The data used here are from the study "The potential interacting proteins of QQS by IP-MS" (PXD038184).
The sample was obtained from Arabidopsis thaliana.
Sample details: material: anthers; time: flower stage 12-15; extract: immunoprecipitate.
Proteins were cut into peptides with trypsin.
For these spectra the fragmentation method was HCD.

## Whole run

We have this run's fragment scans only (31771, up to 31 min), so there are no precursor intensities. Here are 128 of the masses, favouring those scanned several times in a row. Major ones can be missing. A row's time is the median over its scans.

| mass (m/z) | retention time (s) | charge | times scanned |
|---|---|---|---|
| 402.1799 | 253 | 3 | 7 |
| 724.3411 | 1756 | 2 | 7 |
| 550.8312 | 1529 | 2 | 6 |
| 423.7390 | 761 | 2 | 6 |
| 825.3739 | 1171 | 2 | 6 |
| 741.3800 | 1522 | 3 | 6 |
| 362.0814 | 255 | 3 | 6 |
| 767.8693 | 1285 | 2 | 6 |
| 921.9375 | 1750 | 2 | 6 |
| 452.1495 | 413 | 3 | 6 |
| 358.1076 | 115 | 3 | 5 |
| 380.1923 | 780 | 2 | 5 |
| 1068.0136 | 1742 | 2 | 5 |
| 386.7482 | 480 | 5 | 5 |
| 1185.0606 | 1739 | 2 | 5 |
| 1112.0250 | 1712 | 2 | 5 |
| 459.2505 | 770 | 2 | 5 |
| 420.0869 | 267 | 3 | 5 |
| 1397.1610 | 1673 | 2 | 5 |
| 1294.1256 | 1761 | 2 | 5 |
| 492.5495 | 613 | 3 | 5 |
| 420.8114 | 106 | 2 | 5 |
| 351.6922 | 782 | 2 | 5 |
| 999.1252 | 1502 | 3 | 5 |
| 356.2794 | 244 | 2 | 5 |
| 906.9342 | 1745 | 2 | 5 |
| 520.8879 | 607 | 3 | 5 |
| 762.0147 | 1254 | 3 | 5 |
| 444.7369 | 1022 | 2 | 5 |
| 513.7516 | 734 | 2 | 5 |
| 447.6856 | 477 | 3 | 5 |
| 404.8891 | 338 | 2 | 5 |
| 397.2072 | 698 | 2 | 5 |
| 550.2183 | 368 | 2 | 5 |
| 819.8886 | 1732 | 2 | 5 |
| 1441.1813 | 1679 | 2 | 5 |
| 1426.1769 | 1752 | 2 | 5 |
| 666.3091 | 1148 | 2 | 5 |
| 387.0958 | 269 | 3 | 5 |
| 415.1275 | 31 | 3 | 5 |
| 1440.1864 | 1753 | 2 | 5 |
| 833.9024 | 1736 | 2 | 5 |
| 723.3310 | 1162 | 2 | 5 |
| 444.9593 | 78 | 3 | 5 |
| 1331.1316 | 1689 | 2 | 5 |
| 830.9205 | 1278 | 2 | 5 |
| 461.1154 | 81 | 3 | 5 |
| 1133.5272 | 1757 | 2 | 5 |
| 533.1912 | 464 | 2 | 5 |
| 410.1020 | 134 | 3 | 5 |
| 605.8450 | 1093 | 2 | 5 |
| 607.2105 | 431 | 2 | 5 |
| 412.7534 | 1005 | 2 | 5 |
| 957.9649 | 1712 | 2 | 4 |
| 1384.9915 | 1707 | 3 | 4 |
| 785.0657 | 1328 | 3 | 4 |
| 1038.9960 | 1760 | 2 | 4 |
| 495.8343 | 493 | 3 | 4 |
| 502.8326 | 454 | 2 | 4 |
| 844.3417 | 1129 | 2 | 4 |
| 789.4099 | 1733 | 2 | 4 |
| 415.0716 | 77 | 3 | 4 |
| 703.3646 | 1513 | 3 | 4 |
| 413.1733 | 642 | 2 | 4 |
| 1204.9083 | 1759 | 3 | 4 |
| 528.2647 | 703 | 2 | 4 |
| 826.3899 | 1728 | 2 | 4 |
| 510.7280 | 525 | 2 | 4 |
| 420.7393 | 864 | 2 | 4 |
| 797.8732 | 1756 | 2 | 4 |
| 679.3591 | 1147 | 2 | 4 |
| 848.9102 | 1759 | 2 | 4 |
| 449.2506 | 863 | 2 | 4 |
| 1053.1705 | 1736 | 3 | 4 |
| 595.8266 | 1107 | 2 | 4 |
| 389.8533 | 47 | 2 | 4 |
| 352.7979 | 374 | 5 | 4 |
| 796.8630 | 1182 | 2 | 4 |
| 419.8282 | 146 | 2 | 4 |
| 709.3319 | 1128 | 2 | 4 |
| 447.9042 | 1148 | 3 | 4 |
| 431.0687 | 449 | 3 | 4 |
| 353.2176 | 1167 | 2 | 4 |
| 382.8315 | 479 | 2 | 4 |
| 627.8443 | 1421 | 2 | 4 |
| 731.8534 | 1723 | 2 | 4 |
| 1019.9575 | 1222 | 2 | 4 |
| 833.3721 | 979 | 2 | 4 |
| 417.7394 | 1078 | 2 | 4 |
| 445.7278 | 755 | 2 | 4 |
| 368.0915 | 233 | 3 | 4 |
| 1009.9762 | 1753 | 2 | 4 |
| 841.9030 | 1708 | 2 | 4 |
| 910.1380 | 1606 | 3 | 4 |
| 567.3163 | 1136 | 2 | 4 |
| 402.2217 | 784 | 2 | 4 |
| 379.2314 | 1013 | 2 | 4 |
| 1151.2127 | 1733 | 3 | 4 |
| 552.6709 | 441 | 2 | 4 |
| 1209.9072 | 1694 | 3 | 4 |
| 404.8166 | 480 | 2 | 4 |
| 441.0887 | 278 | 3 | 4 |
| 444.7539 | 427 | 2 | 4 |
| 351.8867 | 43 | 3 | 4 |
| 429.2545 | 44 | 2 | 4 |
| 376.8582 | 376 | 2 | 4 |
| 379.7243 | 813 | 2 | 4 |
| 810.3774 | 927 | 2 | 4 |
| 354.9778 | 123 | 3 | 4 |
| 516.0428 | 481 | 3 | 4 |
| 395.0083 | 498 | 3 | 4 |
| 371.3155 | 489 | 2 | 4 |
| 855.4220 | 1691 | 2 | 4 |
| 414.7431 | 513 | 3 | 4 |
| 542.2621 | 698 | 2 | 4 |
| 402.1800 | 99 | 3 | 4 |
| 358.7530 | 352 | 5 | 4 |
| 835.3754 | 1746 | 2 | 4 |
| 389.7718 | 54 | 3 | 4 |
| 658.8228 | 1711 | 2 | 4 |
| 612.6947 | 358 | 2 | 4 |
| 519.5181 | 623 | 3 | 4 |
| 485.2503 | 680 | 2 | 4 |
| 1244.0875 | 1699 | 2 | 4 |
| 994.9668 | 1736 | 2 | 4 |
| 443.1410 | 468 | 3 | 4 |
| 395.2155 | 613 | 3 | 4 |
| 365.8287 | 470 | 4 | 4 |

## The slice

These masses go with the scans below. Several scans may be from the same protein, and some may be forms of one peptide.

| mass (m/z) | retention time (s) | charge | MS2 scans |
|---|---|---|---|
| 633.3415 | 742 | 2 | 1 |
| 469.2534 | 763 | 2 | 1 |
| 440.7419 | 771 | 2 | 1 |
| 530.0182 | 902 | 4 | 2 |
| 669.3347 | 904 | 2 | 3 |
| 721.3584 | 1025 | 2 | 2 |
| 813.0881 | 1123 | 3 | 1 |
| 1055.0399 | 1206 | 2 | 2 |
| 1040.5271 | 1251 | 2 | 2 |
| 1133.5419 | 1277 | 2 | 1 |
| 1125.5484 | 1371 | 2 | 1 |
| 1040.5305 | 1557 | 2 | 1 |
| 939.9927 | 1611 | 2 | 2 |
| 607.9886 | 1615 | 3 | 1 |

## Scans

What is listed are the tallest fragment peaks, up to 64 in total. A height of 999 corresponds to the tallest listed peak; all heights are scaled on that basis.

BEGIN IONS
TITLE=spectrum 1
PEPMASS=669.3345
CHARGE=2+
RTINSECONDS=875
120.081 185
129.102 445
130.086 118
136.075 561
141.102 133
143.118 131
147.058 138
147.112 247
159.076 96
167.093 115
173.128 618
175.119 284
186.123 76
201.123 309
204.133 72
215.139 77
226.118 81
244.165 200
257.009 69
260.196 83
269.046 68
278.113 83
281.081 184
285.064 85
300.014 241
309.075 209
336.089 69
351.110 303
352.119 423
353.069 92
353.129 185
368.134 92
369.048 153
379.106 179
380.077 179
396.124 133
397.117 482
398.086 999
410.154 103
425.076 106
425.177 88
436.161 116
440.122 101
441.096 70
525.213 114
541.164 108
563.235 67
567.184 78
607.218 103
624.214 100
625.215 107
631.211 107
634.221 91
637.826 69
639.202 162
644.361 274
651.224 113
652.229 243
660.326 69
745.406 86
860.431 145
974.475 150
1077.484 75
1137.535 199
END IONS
What it could be:
1. TVYNDTPATIDK | 0.50
2. TVYNDTPATLDK | 0.50
Protein: Nitrilase 1 (NIT1, P32961) (or a close relative)
Matched peaks (first sequence): {"129.102": "y1-H2O", "130.086": "y1-NH3", "136.075": "immonium Y", "147.112": "y1", "173.128": "a2", "201.123": "b2", "644.361": "y6", "660.326": "precursor-H2O²⁺", "745.406": "y7", "860.431": "y8", "974.475": "y9", "1137.535": "y10"}

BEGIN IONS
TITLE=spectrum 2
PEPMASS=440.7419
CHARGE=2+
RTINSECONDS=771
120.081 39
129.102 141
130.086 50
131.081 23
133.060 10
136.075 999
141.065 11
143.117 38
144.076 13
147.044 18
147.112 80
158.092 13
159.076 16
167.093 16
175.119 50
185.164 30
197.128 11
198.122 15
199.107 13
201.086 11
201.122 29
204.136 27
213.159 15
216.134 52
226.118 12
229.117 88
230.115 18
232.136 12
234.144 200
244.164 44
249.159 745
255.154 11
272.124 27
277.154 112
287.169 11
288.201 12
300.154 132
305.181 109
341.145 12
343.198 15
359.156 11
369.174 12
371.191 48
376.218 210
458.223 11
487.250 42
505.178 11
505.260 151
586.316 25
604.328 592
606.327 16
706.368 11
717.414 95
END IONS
What it could be:
1. YIVEAASK | 0.99
Protein: Nitrilase 1 (NIT1, P32961)
Matched peaks: {"129.102": "y1-H2O", "130.086": "y1-NH3", "131.081": "int AS-CO", "136.075": "immonium Y", "141.065": "int AS-H2O", "147.112": "y1", "159.076": "int AS", "185.164": "int IV-CO", "201.086": "int EA", "201.122": "int VE-CO", "213.159": "int IV", "216.134": "y2-H2O", "229.117": "int VE", "230.115": "int AAS", "234.144": "y2", "249.159": "a2", "272.124": "int EAA", "277.154": "b2", "287.169": "y3-H2O", "300.154": "int VEA", "305.181": "y3", "359.156": "int EAAS", "371.191": "int VEAA", "376.218": "b3", "487.250": "b4-H2O", "505.260": "b4", "586.316": "y6-H2O", "604.328": "y6", "717.414": "y7"}

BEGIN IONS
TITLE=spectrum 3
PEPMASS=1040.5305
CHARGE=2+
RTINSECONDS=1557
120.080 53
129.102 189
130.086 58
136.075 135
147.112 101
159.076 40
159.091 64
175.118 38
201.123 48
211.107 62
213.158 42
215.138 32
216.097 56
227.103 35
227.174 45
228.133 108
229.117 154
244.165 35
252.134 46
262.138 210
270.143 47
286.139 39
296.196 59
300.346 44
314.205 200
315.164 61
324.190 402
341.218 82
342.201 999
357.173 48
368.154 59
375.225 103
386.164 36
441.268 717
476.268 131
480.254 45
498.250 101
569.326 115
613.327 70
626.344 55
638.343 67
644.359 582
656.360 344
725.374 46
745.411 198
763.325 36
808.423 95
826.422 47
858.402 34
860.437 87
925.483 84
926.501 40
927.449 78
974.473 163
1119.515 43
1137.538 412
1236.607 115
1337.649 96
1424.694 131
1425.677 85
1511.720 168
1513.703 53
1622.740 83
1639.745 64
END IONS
What it could be:
1. [Formyl]-VTIVQSSTVYNDTPATIDK | 0.45
2. [Formyl]-VTIVQSSTVYNDTPATLDK | 0.45
Protein: Nitrilase 1 (NIT1, P32961) (or a close relative)
Matched peaks (first sequence): {"129.102": "y1-H2O", "130.086": "y1-NH3", "136.075": "immonium Y", "147.112": "y1", "201.123": "a2", "211.107": "b2-H2O", "213.158": "int IV", "215.138": "int TI", "216.097": "int QS", "228.133": "int VQ", "229.117": "b2", "252.134": "int TPA-H2O", "262.138": "y2", "270.143": "int TPA", "314.205": "a3", "315.164": "int VQS", "324.190": "b3-H2O", "341.218": "int IVQ", "342.201": "b3", "375.225": "y3", "441.268": "b4", "476.268": "y4", "569.326": "b5", "626.344": "y6-H2O", "638.343": "b6-H2O", "644.359": "y6", "656.360": "b6", "725.374": "b7-H2O", "745.411": "y7", "826.422": "b8-H2O", "860.437": "y8", "974.473": "y9", "1119.515": "y10-H2O", "1137.538": "y10", "1236.607": "y11", "1337.649": "y12", "1424.694": "y13", "1511.720": "y14", "1622.740": "y15-NH3"}

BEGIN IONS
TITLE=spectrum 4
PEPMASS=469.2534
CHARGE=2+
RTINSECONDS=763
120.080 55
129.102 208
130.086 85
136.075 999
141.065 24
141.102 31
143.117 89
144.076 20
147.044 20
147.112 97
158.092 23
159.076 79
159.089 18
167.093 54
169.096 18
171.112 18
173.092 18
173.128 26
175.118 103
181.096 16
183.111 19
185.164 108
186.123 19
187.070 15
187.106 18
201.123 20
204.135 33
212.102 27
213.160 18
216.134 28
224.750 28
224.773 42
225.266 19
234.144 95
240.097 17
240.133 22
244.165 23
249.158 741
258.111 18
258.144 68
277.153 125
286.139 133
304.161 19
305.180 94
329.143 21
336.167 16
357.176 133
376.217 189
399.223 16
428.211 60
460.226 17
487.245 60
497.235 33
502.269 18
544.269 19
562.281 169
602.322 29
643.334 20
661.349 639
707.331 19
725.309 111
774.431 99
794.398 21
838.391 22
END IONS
Against scan 2, the neutral mass is about 57.02 Da heavier. The peaks in common include that scan's b2, b3, y1, y2 and y3. Shifted by that mass: scan 2's b4 to 562.281, y6 to 661.349, y7 to 774.431.
What it could be:
1. YIVE[Carbamidomethyl]AASK | 0.75
Protein: Nitrilase 1 (NIT1, P32961), if the peptide is right
Matched peaks: {"129.102": "y1-H2O", "130.086": "y1-NH3", "136.075": "immonium Y", "141.065": "int AS-H2O", "147.112": "y1", "159.076": "int AS", "185.164": "int IV-CO", "213.160": "int IV", "216.134": "y2-H2O", "234.144": "y2", "249.158": "a2", "258.144": "int VE[Carbamidomethyl]-CO", "277.153": "b2", "286.139": "int VE[Carbamidomethyl]", "305.180": "y3", "329.143": "int E[Carbamidomethyl]AA", "357.176": "int VE[Carbamidomethyl]A", "376.217": "b3", "399.223": "int IVE[Carbamidomethyl]", "428.211": "int VE[Carbamidomethyl]AA", "544.269": "b4-H2O", "562.281": "b4", "643.334": "y6-H2O", "661.349": "y6", "774.431": "y7"}

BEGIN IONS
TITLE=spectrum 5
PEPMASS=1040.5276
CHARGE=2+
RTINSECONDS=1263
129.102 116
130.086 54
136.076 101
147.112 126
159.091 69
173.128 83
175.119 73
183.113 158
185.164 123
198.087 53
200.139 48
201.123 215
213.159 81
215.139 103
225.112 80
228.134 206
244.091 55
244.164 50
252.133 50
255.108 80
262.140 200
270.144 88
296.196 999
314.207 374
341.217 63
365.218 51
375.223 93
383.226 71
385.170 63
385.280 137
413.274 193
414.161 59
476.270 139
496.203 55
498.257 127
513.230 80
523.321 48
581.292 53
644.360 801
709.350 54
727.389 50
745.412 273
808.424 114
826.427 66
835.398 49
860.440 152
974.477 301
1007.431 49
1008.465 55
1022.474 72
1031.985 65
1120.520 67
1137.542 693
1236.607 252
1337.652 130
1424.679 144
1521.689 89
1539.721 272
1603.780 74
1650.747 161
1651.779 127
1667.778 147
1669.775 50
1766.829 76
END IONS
What it could be:
1. VTIVQS[Formyl]STVYNDTPATIDK | 0.45
2. VTIVQS[Formyl]STVYNDTPATLDK | 0.45
Protein: Nitrilase 1 (NIT1, P32961) (or a close relative)
Matched peaks (first sequence): {"129.102": "y1-H2O", "130.086": "y1-NH3", "136.076": "immonium Y", "147.112": "y1", "173.128": "a2", "183.113": "b2-H2O", "185.164": "int IV-CO", "200.139": "int VQ-CO", "201.123": "b2", "213.159": "int IV", "215.139": "int TI", "228.134": "int VQ", "244.091": "int QS[Formyl]", "252.133": "int TPA-H2O", "262.140": "y2", "270.144": "int TPA", "296.196": "b3-H2O", "314.207": "b3", "341.217": "int IVQ", "375.223": "y3", "383.226": "int PATI", "385.170": "int DTPA", "385.280": "a4", "413.274": "b4", "476.270": "y4", "498.257": "int PATID", "523.321": "b5-H2O", "644.360": "y6", "727.389": "y7-H2O", "745.412": "y7", "826.427": "b8-H2O", "860.440": "y8", "974.477": "y9", "1120.520": "y10-NH3", "1137.542": "y10", "1236.607": "y11", "1337.652": "y12", "1424.679": "y13", "1521.689": "y14-H2O", "1539.721": "y14", "1650.747": "y15-NH3", "1667.778": "y15", "1766.829": "y16"}

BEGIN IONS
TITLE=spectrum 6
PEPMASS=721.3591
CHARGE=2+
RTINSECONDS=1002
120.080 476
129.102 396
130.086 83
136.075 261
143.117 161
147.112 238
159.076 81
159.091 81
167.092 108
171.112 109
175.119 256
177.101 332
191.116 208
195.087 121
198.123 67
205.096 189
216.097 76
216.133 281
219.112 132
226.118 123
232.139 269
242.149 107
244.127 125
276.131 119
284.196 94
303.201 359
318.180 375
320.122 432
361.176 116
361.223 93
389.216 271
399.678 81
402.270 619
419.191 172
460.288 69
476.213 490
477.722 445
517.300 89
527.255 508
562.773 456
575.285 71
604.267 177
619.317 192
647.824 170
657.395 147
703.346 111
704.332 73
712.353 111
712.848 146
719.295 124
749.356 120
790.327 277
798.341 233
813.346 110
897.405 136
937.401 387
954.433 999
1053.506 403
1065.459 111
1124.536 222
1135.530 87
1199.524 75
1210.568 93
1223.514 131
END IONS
What it could be:
1. FGLAVGVH[Carbamidomethyl]NEEGR | 0.75
Protein: Nitrilase 1 (NIT1, P32961) (or a close relative), if the peptide is right
Matched peaks: {"120.080": "immonium F", "143.117": "int GL-CO", "171.112": "int GL", "175.119": "y1", "177.101": "a2", "205.096": "b2", "232.139": "y2", "242.149": "int GLA", "284.196": "int LAV", "318.180": "b3", "361.176": "y3", "361.223": "a4", "389.216": "b4", "399.678": "y6²⁺", "477.722": "y8²⁺", "527.255": "y9²⁺", "562.773": "y10²⁺", "604.267": "y5", "619.317": "y11²⁺", "647.824": "y12²⁺", "712.353": "precursor-H2O²⁺", "712.848": "precursor-NH3²⁺", "798.341": "y6", "897.405": "y7", "937.401": "y8-NH3", "954.433": "y8", "1053.506": "y9", "1124.536": "y10", "1210.568": "b11"}

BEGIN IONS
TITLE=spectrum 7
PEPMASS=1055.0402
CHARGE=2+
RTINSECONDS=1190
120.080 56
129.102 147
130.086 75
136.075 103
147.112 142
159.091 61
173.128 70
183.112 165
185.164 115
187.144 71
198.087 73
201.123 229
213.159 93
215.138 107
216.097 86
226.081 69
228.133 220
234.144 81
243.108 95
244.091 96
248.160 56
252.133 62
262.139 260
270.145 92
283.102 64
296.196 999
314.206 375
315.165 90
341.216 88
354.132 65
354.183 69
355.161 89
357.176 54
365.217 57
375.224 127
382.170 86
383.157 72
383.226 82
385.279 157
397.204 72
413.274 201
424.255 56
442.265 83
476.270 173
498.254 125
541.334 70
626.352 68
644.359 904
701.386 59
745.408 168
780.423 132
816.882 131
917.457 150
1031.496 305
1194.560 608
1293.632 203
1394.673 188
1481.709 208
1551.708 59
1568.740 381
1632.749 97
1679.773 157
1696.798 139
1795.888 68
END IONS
What it could be:
1. VTIVQSSTVYND[Carbamidomethyl]TPATIDK | 0.45
2. VTIVQSSTVYND[Carbamidomethyl]TPATLDK | 0.45
Protein: Nitrilase 1 (NIT1, P32961) (or a close relative)
Matched peaks (first sequence): {"129.102": "y1-H2O", "130.086": "y1-NH3", "136.075": "immonium Y", "147.112": "y1", "173.128": "a2", "183.112": "b2-H2O", "185.164": "int IV-CO", "187.144": "int TI-CO", "198.087": "int QS-H2O", "201.123": "b2", "213.159": "int IV", "215.138": "int TI", "216.097": "int QS", "228.133": "int VQ", "252.133": "int TPA-H2O", "262.139": "y2", "270.145": "int TPA", "296.196": "b3-H2O", "314.206": "b3", "315.165": "int VQS", "341.216": "int IVQ", "375.224": "y3", "383.226": "int PATI", "385.279": "a4", "413.274": "b4", "442.265": "int TIVQ", "476.270": "y4", "498.254": "int PATID", "541.334": "b5", "626.352": "y6-H2O", "644.359": "y6", "745.408": "y7", "917.457": "y8", "1031.496": "y9", "1194.560": "y10", "1293.632": "y11", "1394.673": "y12", "1481.709": "y13", "1551.708": "y14-NH3", "1568.740": "y14", "1679.773": "y15-NH3", "1696.798": "y15"}

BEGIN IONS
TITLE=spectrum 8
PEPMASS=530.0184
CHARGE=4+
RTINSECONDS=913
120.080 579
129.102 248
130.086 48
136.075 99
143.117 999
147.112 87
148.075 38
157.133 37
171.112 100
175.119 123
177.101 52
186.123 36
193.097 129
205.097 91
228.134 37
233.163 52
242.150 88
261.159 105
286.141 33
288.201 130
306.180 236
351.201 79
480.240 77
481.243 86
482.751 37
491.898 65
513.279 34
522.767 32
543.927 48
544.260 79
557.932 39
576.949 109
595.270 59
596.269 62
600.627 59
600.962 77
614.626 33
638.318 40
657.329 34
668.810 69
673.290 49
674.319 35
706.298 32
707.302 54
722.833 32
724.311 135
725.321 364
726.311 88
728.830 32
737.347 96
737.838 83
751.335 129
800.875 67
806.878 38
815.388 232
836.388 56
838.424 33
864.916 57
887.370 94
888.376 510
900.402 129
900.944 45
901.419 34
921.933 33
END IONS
What it could be:
1. FGLAVGVHNEEGRD[Carbamidomethyl]EFRK | 0.30
2. FGLAVGVHNEEGRDE[Carbamidomethyl]FRK | 0.25
3. FGLAVGVHNE[Carbamidomethyl]EGRDEFRK | 0.05
4. FGLAVGVHNEE[Carbamidomethyl]GRDEFRK | 0.05
Protein: Nitrilase 1 (NIT1, P32961), if the peptide is right
Matched peaks (first sequence): {"120.080": "immonium F", "129.102": "y1-H2O", "130.086": "y1-NH3", "147.112": "y1", "177.101": "a2", "205.097": "b2", "228.134": "int AVG", "242.150": "int GLA", "482.751": "y7²⁺", "491.898": "y11³⁺", "543.927": "y13³⁺", "544.260": "y13³⁺ iso1", "576.949": "y14³⁺", "600.627": "y15³⁺", "600.962": "y15³⁺ iso1", "638.318": "y16³⁺", "657.329": "y17³⁺", "668.810": "y10²⁺", "728.830": "y11-NH3²⁺", "737.347": "y11²⁺", "806.878": "y13-NH3²⁺", "815.388": "y13²⁺", "864.916": "y14²⁺"}

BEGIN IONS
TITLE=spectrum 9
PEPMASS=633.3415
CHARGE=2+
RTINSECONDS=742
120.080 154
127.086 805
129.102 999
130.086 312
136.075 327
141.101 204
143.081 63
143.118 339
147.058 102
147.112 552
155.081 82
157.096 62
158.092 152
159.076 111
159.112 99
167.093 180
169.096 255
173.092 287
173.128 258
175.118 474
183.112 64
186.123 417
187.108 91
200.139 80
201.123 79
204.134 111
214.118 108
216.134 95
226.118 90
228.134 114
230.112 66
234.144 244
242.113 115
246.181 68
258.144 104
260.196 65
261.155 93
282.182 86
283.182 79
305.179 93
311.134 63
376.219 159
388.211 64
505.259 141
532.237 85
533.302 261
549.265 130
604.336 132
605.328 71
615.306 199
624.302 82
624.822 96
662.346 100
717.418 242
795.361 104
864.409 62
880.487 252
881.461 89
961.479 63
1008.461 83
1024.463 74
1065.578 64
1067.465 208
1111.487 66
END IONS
Relative to scan 2, the neutral mass is about 385.20 Da heavier. Recurring here: scan 2's y1, y2, y3, y6 and y7. Shifted by that mass: that scan's b2 to 662.346 (b5 here).
What it could be:
1. [Carbamidomethyl]-AEKYIVEAASK | 0.60
2. AEK[Carbamidomethyl]YIVEAASK | 0.15
Protein: Nitrilase 1 (NIT1, P32961), if the peptide is right
Matched peaks (first sequence): {"129.102": "y1-H2O", "130.086": "y1-NH3", "136.075": "immonium Y", "147.112": "y1", "216.134": "y2-H2O", "230.112": "a2", "234.144": "y2", "305.179": "y3", "376.219": "y4", "505.259": "y5", "532.237": "b4-NH3", "549.265": "b4", "604.336": "y6", "624.822": "precursor-NH3²⁺", "662.346": "b5", "717.418": "y7", "880.487": "y8"}

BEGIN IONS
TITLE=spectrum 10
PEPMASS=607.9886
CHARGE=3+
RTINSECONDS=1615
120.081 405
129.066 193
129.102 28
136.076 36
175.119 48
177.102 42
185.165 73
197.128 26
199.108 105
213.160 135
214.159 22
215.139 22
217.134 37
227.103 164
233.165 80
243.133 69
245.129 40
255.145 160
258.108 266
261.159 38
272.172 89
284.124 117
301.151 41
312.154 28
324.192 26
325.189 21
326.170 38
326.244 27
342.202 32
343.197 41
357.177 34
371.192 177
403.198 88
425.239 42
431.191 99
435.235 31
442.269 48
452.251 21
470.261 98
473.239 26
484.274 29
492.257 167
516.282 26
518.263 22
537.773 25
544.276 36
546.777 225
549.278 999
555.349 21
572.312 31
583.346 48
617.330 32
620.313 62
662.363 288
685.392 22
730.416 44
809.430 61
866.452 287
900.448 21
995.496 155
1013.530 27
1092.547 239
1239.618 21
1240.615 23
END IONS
What it could be:
1. GAELVLFPEGFIGGYPR | 0.99
Protein: Nitrilase 1 (NIT1, P32961)
Matched peaks: {"120.081": "immonium F", "129.066": "b2", "136.076": "immonium Y", "175.119": "y1", "185.165": "int LV-CO", "199.108": "int PE-CO", "213.160": "int LV", "215.139": "int EL-CO", "217.134": "int FP-CO", "227.103": "int PE", "233.165": "int LF-CO", "243.133": "int EL", "245.129": "int FP", "255.145": "y2-NH3", "258.108": "b3", "261.159": "int LF", "272.172": "y2", "284.124": "int PEG", "324.192": "int ELV-H2O", "326.244": "int LVL", "342.202": "int ELV", "343.197": "a4", "371.192": "b4", "431.191": "int FPEG", "435.235": "y3", "442.269": "a5", "452.251": "b5-H2O", "470.261": "b5", "492.257": "y4", "537.773": "y10-H2O²⁺", "544.276": "int PEGFI", "546.777": "y10²⁺", "549.278": "y5", "555.349": "a6", "583.346": "b6", "620.313": "y11²⁺", "662.363": "y6", "730.416": "b7", "809.430": "y7", "866.452": "y8", "995.496": "y9", "1013.530": "b10", "1092.547": "y10", "1239.618": "y11", "1240.615": "y11 iso1"}

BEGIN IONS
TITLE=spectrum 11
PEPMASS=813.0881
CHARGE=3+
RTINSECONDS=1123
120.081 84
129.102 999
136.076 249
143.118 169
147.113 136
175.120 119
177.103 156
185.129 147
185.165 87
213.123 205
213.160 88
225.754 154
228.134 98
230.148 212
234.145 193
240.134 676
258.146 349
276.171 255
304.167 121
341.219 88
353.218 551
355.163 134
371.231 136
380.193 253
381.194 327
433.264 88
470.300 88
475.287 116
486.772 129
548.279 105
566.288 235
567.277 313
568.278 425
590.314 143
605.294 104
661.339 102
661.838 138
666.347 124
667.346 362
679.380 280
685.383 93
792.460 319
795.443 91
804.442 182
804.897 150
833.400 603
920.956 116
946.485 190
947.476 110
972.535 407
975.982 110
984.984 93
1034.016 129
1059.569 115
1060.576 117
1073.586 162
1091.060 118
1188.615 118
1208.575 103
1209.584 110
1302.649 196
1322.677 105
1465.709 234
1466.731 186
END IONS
What it could be:
1. [Carbamidomethyl]-VTIVQSSTVYNDTPATIDKAEK | 0.35
2. [Carbamidomethyl]-VTIVQSSTVYNDTPATLDKAEK | 0.35
Protein: Nitrilase 1 (NIT1, P32961) (or a close relative), if the peptide is right
Matched peaks (first sequence): {"129.102": "a1", "136.076": "immonium Y", "147.113": "y1", "185.165": "int IV-CO", "213.160": "int IV", "228.134": "int VQ", "230.148": "a2", "240.134": "b2-H2O", "258.146": "b2", "341.219": "int IVQ", "353.218": "b3-H2O", "371.231": "b3", "470.300": "b4", "475.287": "y4", "486.772": "y9²⁺", "590.314": "y5", "685.383": "b6", "804.442": "y7", "972.535": "b9", "975.982": "y18-NH3²⁺", "1034.016": "y19²⁺", "1073.586": "y10", "1188.615": "y11", "1302.649": "y12", "1465.709": "b13"}

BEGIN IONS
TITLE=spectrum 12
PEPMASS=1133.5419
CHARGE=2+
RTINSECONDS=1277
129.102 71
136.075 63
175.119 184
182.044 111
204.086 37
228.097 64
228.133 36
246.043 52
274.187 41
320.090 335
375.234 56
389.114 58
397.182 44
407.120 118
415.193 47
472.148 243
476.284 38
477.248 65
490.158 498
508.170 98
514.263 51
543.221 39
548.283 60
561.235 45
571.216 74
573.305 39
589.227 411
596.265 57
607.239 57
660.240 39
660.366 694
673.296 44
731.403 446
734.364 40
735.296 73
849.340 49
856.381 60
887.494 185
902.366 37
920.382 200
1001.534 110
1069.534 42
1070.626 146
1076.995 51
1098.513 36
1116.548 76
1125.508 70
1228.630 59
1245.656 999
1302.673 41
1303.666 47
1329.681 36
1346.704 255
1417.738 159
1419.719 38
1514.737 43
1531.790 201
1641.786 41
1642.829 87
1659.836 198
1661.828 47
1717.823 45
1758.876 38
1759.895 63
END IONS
What it could be:
1. [Carbamidomethyl]-DM[Oxidation]STVQNATPFNGVAPSTTVR | 0.80
2. D[Carbamidomethyl]M[Oxidation]STVQNATPFNGVAPSTTVR | 0.10
Protein: Nitrilase 1 (NIT1, P32961)
Matched peaks (first sequence): {"175.119": "y1", "228.133": "int VQ", "274.187": "y2", "320.090": "b2", "375.234": "y3", "389.114": "b3-H2O", "407.120": "b3", "415.193": "int QNAT", "476.284": "y4", "490.158": "b4-H2O", "508.170": "b4", "589.227": "b5-H2O", "607.239": "b5", "660.366": "y6", "731.403": "y7", "735.296": "b6", "849.340": "b7", "856.381": "b8-CH4SO", "887.494": "y9", "902.366": "b8-H2O", "920.382": "b8", "1001.534": "y10", "1228.630": "y12-NH3", "1245.656": "y12", "1329.681": "y13-NH3", "1346.704": "y13", "1417.738": "y14", "1531.790": "y15", "1642.829": "y16-NH3", "1659.836": "y16"}

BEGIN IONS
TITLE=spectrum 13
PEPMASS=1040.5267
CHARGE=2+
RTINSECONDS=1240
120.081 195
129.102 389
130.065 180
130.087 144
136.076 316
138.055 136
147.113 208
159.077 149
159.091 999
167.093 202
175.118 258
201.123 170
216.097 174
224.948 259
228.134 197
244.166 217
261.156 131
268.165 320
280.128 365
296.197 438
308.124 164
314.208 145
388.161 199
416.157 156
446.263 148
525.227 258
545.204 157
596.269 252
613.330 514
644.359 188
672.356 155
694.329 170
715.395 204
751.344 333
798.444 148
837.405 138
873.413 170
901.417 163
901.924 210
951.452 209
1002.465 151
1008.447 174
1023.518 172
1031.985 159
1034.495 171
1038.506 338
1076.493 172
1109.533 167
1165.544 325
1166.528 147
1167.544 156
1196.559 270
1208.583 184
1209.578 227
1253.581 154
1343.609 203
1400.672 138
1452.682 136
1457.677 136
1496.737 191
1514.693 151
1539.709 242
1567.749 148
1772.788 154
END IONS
What it could be:
1. VTIVQSSTVYNDT[Formyl]PATIDK | 0.30
2. VTIVQSSTVYNDT[Formyl]PATLDK | 0.30
3. VTIVQSSTVYNDTPAT[Formyl]IDK | 0.25
Protein: Nitrilase 1 (NIT1, P32961) (or a close relative)
Matched peaks (first sequence): {"129.102": "y1-H2O", "130.087": "y1-NH3", "136.076": "immonium Y", "147.113": "y1", "201.123": "b2", "296.197": "b3-H2O", "314.208": "b3", "644.359": "y6", "715.395": "b7", "798.444": "b8-H2O", "1002.465": "y9", "1165.544": "y10", "1452.682": "y13", "1539.709": "y14"}

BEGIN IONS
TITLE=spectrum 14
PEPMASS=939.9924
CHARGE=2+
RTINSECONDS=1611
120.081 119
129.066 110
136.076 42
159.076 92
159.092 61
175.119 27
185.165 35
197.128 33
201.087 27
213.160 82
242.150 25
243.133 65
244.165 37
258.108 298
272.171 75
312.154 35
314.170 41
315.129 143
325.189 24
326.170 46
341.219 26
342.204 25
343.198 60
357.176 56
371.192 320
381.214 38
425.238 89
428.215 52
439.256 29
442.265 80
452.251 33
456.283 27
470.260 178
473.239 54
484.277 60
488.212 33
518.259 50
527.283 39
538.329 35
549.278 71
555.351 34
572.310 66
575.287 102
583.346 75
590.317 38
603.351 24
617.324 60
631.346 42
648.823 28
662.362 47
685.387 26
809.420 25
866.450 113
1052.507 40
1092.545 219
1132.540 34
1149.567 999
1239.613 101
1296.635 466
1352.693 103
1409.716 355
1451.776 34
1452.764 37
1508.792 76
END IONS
Relative to scan 10, this peptide measures about 57.03 Da heavier. Recurring here: scan 10's b4, b5, b6, y1, y2, y5, y6 and y8. Shifted by that mass, divided by the ion's charge: scan 10's y9 to 1052.507, y10 to 1149.567, y10²⁺ to 575.287, y11 to 1296.635, y11²⁺ to 648.823.
What it could be:
1. GAELVLFPE[Carbamidomethyl]GFIGGYPR | 0.75
Protein: Nitrilase 1 (NIT1, P32961), if the peptide is right
Matched peaks: {"120.081": "immonium F", "129.066": "b2", "136.076": "immonium Y", "175.119": "y1", "185.165": "int LV-CO", "201.087": "int AE", "213.160": "int LV", "243.133": "int EL", "258.108": "b3", "272.171": "y2", "314.170": "int AEL", "342.204": "int ELV", "343.198": "a4", "371.192": "b4", "442.265": "a5", "452.251": "b5-H2O", "470.260": "b5", "488.212": "int FPE[Carbamidomethyl]G", "549.278": "y5", "555.351": "a6", "575.287": "y10²⁺", "583.346": "b6", "648.823": "y11²⁺", "662.362": "y6", "866.450": "y8", "1052.507": "y9", "1132.540": "y10-NH3", "1149.567": "y10", "1296.635": "y11", "1409.716": "y12", "1508.792": "y13"}

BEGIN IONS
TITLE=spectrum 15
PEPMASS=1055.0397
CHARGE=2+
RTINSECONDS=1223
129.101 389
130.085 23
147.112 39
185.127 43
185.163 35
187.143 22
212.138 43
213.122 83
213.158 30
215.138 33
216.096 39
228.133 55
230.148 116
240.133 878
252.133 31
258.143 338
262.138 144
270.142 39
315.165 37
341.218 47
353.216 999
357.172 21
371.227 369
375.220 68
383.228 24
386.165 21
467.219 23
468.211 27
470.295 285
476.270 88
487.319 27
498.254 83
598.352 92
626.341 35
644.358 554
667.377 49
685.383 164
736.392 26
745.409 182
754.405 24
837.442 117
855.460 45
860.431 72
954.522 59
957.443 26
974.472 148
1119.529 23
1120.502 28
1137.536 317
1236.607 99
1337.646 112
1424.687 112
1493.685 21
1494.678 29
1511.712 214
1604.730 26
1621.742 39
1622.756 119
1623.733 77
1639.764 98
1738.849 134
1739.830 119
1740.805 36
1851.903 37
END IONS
What it could be:
1. [Carbamidomethyl]-VTIVQSSTVYNDTPATIDK | 0.35
2. [Carbamidomethyl]-VTIVQSSTVYNDTPATLDK | 0.35
Protein: Nitrilase 1 (NIT1, P32961) (or a close relative), if the peptide is right
Matched peaks (first sequence): {"129.101": "a1", "130.085": "y1-NH3", "147.112": "y1", "185.163": "int IV-CO", "187.143": "int TI-CO", "213.158": "int IV", "215.138": "int TI", "216.096": "int QS", "228.133": "int VQ", "230.148": "a2", "240.133": "b2-H2O", "252.133": "int TPA-H2O", "258.143": "b2", "262.138": "y2", "270.142": "int TPA", "315.165": "int VQS", "341.218": "int IVQ", "353.216": "b3-H2O", "371.227": "b3", "375.220": "y3", "383.228": "int PATI", "470.295": "b4", "476.270": "y4", "498.254": "int PATID", "598.352": "b5", "626.341": "y6-H2O", "644.358": "y6", "667.377": "b6-H2O", "685.383": "b6", "745.409": "y7", "754.405": "b7-H2O", "855.460": "b8-H2O", "860.431": "y8", "954.522": "b9-H2O", "957.443": "y9-NH3", "974.472": "y9", "1119.529": "y10-H2O", "1120.502": "y10-NH3", "1137.536": "y10", "1236.607": "y11", "1337.646": "y12", "1424.687": "y13", "1494.678": "y14-NH3", "1511.712": "y14", "1622.756": "y15-NH3", "1639.764": "y15", "1738.849": "y16"}

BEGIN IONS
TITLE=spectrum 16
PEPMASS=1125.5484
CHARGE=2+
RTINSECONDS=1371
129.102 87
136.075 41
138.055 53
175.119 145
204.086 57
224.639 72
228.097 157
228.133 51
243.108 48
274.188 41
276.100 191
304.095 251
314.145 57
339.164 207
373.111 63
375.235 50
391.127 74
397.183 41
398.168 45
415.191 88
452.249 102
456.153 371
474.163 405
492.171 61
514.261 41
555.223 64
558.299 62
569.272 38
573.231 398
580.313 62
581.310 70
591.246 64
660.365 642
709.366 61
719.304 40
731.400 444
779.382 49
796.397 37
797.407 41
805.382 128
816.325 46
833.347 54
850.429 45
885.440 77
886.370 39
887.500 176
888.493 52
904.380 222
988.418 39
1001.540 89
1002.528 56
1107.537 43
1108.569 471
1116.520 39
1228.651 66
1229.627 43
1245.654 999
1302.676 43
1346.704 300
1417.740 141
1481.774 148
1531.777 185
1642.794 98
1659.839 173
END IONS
What it could be:
1. [Carbamidomethyl]-DMSTVQNATPFNGVAPSTTVR | 0.40
2. D[Carbamidomethyl]MSTVQNATPFNGVAPSTTVR | 0.30
Protein: Nitrilase 1 (NIT1, P32961), if the peptide is right
Matched peaks (first sequence): {"175.119": "y1", "228.133": "int VQ", "243.108": "int QN", "274.188": "y2", "276.100": "a2", "304.095": "b2", "314.145": "int QNA", "373.111": "b3-H2O", "375.235": "y3", "391.127": "b3", "415.191": "int QNAT", "474.163": "b4-H2O", "492.171": "b4", "573.231": "b5-H2O", "591.246": "b5", "660.365": "y6", "709.366": "y14²⁺", "719.304": "b6", "731.400": "y7", "816.325": "b7-NH3", "833.347": "b7", "886.370": "b8-H2O", "887.500": "y9", "904.380": "b8", "988.418": "b9-NH3", "1001.540": "y10", "1116.520": "precursor-H2O²⁺", "1245.654": "y12", "1346.704": "y13", "1417.740": "y14", "1531.777": "y15", "1642.794": "y16-NH3", "1659.839": "y16"}

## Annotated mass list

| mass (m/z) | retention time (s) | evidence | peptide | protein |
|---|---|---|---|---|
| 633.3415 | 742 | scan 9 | [Carbamidomethyl]-AEKYIVEAASK (uncertain) | NIT1, if the peptide is right |
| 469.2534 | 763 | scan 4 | YIVE[Carbamidomethyl]AASK (uncertain) | NIT1, if the peptide is right |
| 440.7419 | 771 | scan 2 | YIVEAASK | NIT1 |
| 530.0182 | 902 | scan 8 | FGLAVGVHNEEGRD[Carbamidomethyl]EFRK (only a guess) | NIT1, if the peptide is right |
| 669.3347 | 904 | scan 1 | TVYNDTPATIDK (I or L uncertain) | NIT1 (or a close relative) |
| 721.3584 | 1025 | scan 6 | FGLAVGVH[Carbamidomethyl]NEEGR (uncertain) | NIT1 (or a close relative), if the peptide is right |
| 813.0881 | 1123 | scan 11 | [Carbamidomethyl]-VTIVQSSTVYNDTPATIDKAEK (only a guess) | NIT1 (or a close relative), if the peptide is right |
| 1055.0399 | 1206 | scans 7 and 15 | VTIVQSSTVYND[Carbamidomethyl]TPATIDK (I or L uncertain) | NIT1 (or a close relative) |
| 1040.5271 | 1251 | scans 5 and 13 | VTIVQS[Formyl]STVYNDTPATIDK (I or L uncertain) | NIT1 (or a close relative) |
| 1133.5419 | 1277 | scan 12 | [Carbamidomethyl]-DM[Oxidation]STVQNATPFNGVAPSTTVR (site uncertain) | NIT1 |
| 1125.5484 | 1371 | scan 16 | [Carbamidomethyl]-DMSTVQNATPFNGVAPSTTVR (only a guess) | NIT1, if the peptide is right |
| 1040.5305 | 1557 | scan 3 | [Formyl]-VTIVQSSTVYNDTPATIDK (I or L uncertain) | NIT1 (or a close relative) |
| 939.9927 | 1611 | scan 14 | GAELVLFPE[Carbamidomethyl]GFIGGYPR (uncertain) | NIT1, if the peptide is right |
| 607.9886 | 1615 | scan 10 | GAELVLFPEGFIGGYPR | NIT1 |

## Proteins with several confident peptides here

- Scans 1, 2, 3, 5, 7, 10, 12 and 13: 5 peptides of Nitrilase 1 (NIT1, P32961). These scans cover residues 6-45 and 49-73 of its 346 residues. 2 of the peptides could also come from a close relative. Scans 4, 6, 8, 9, 11, 14, 15 and 16 may belong here too.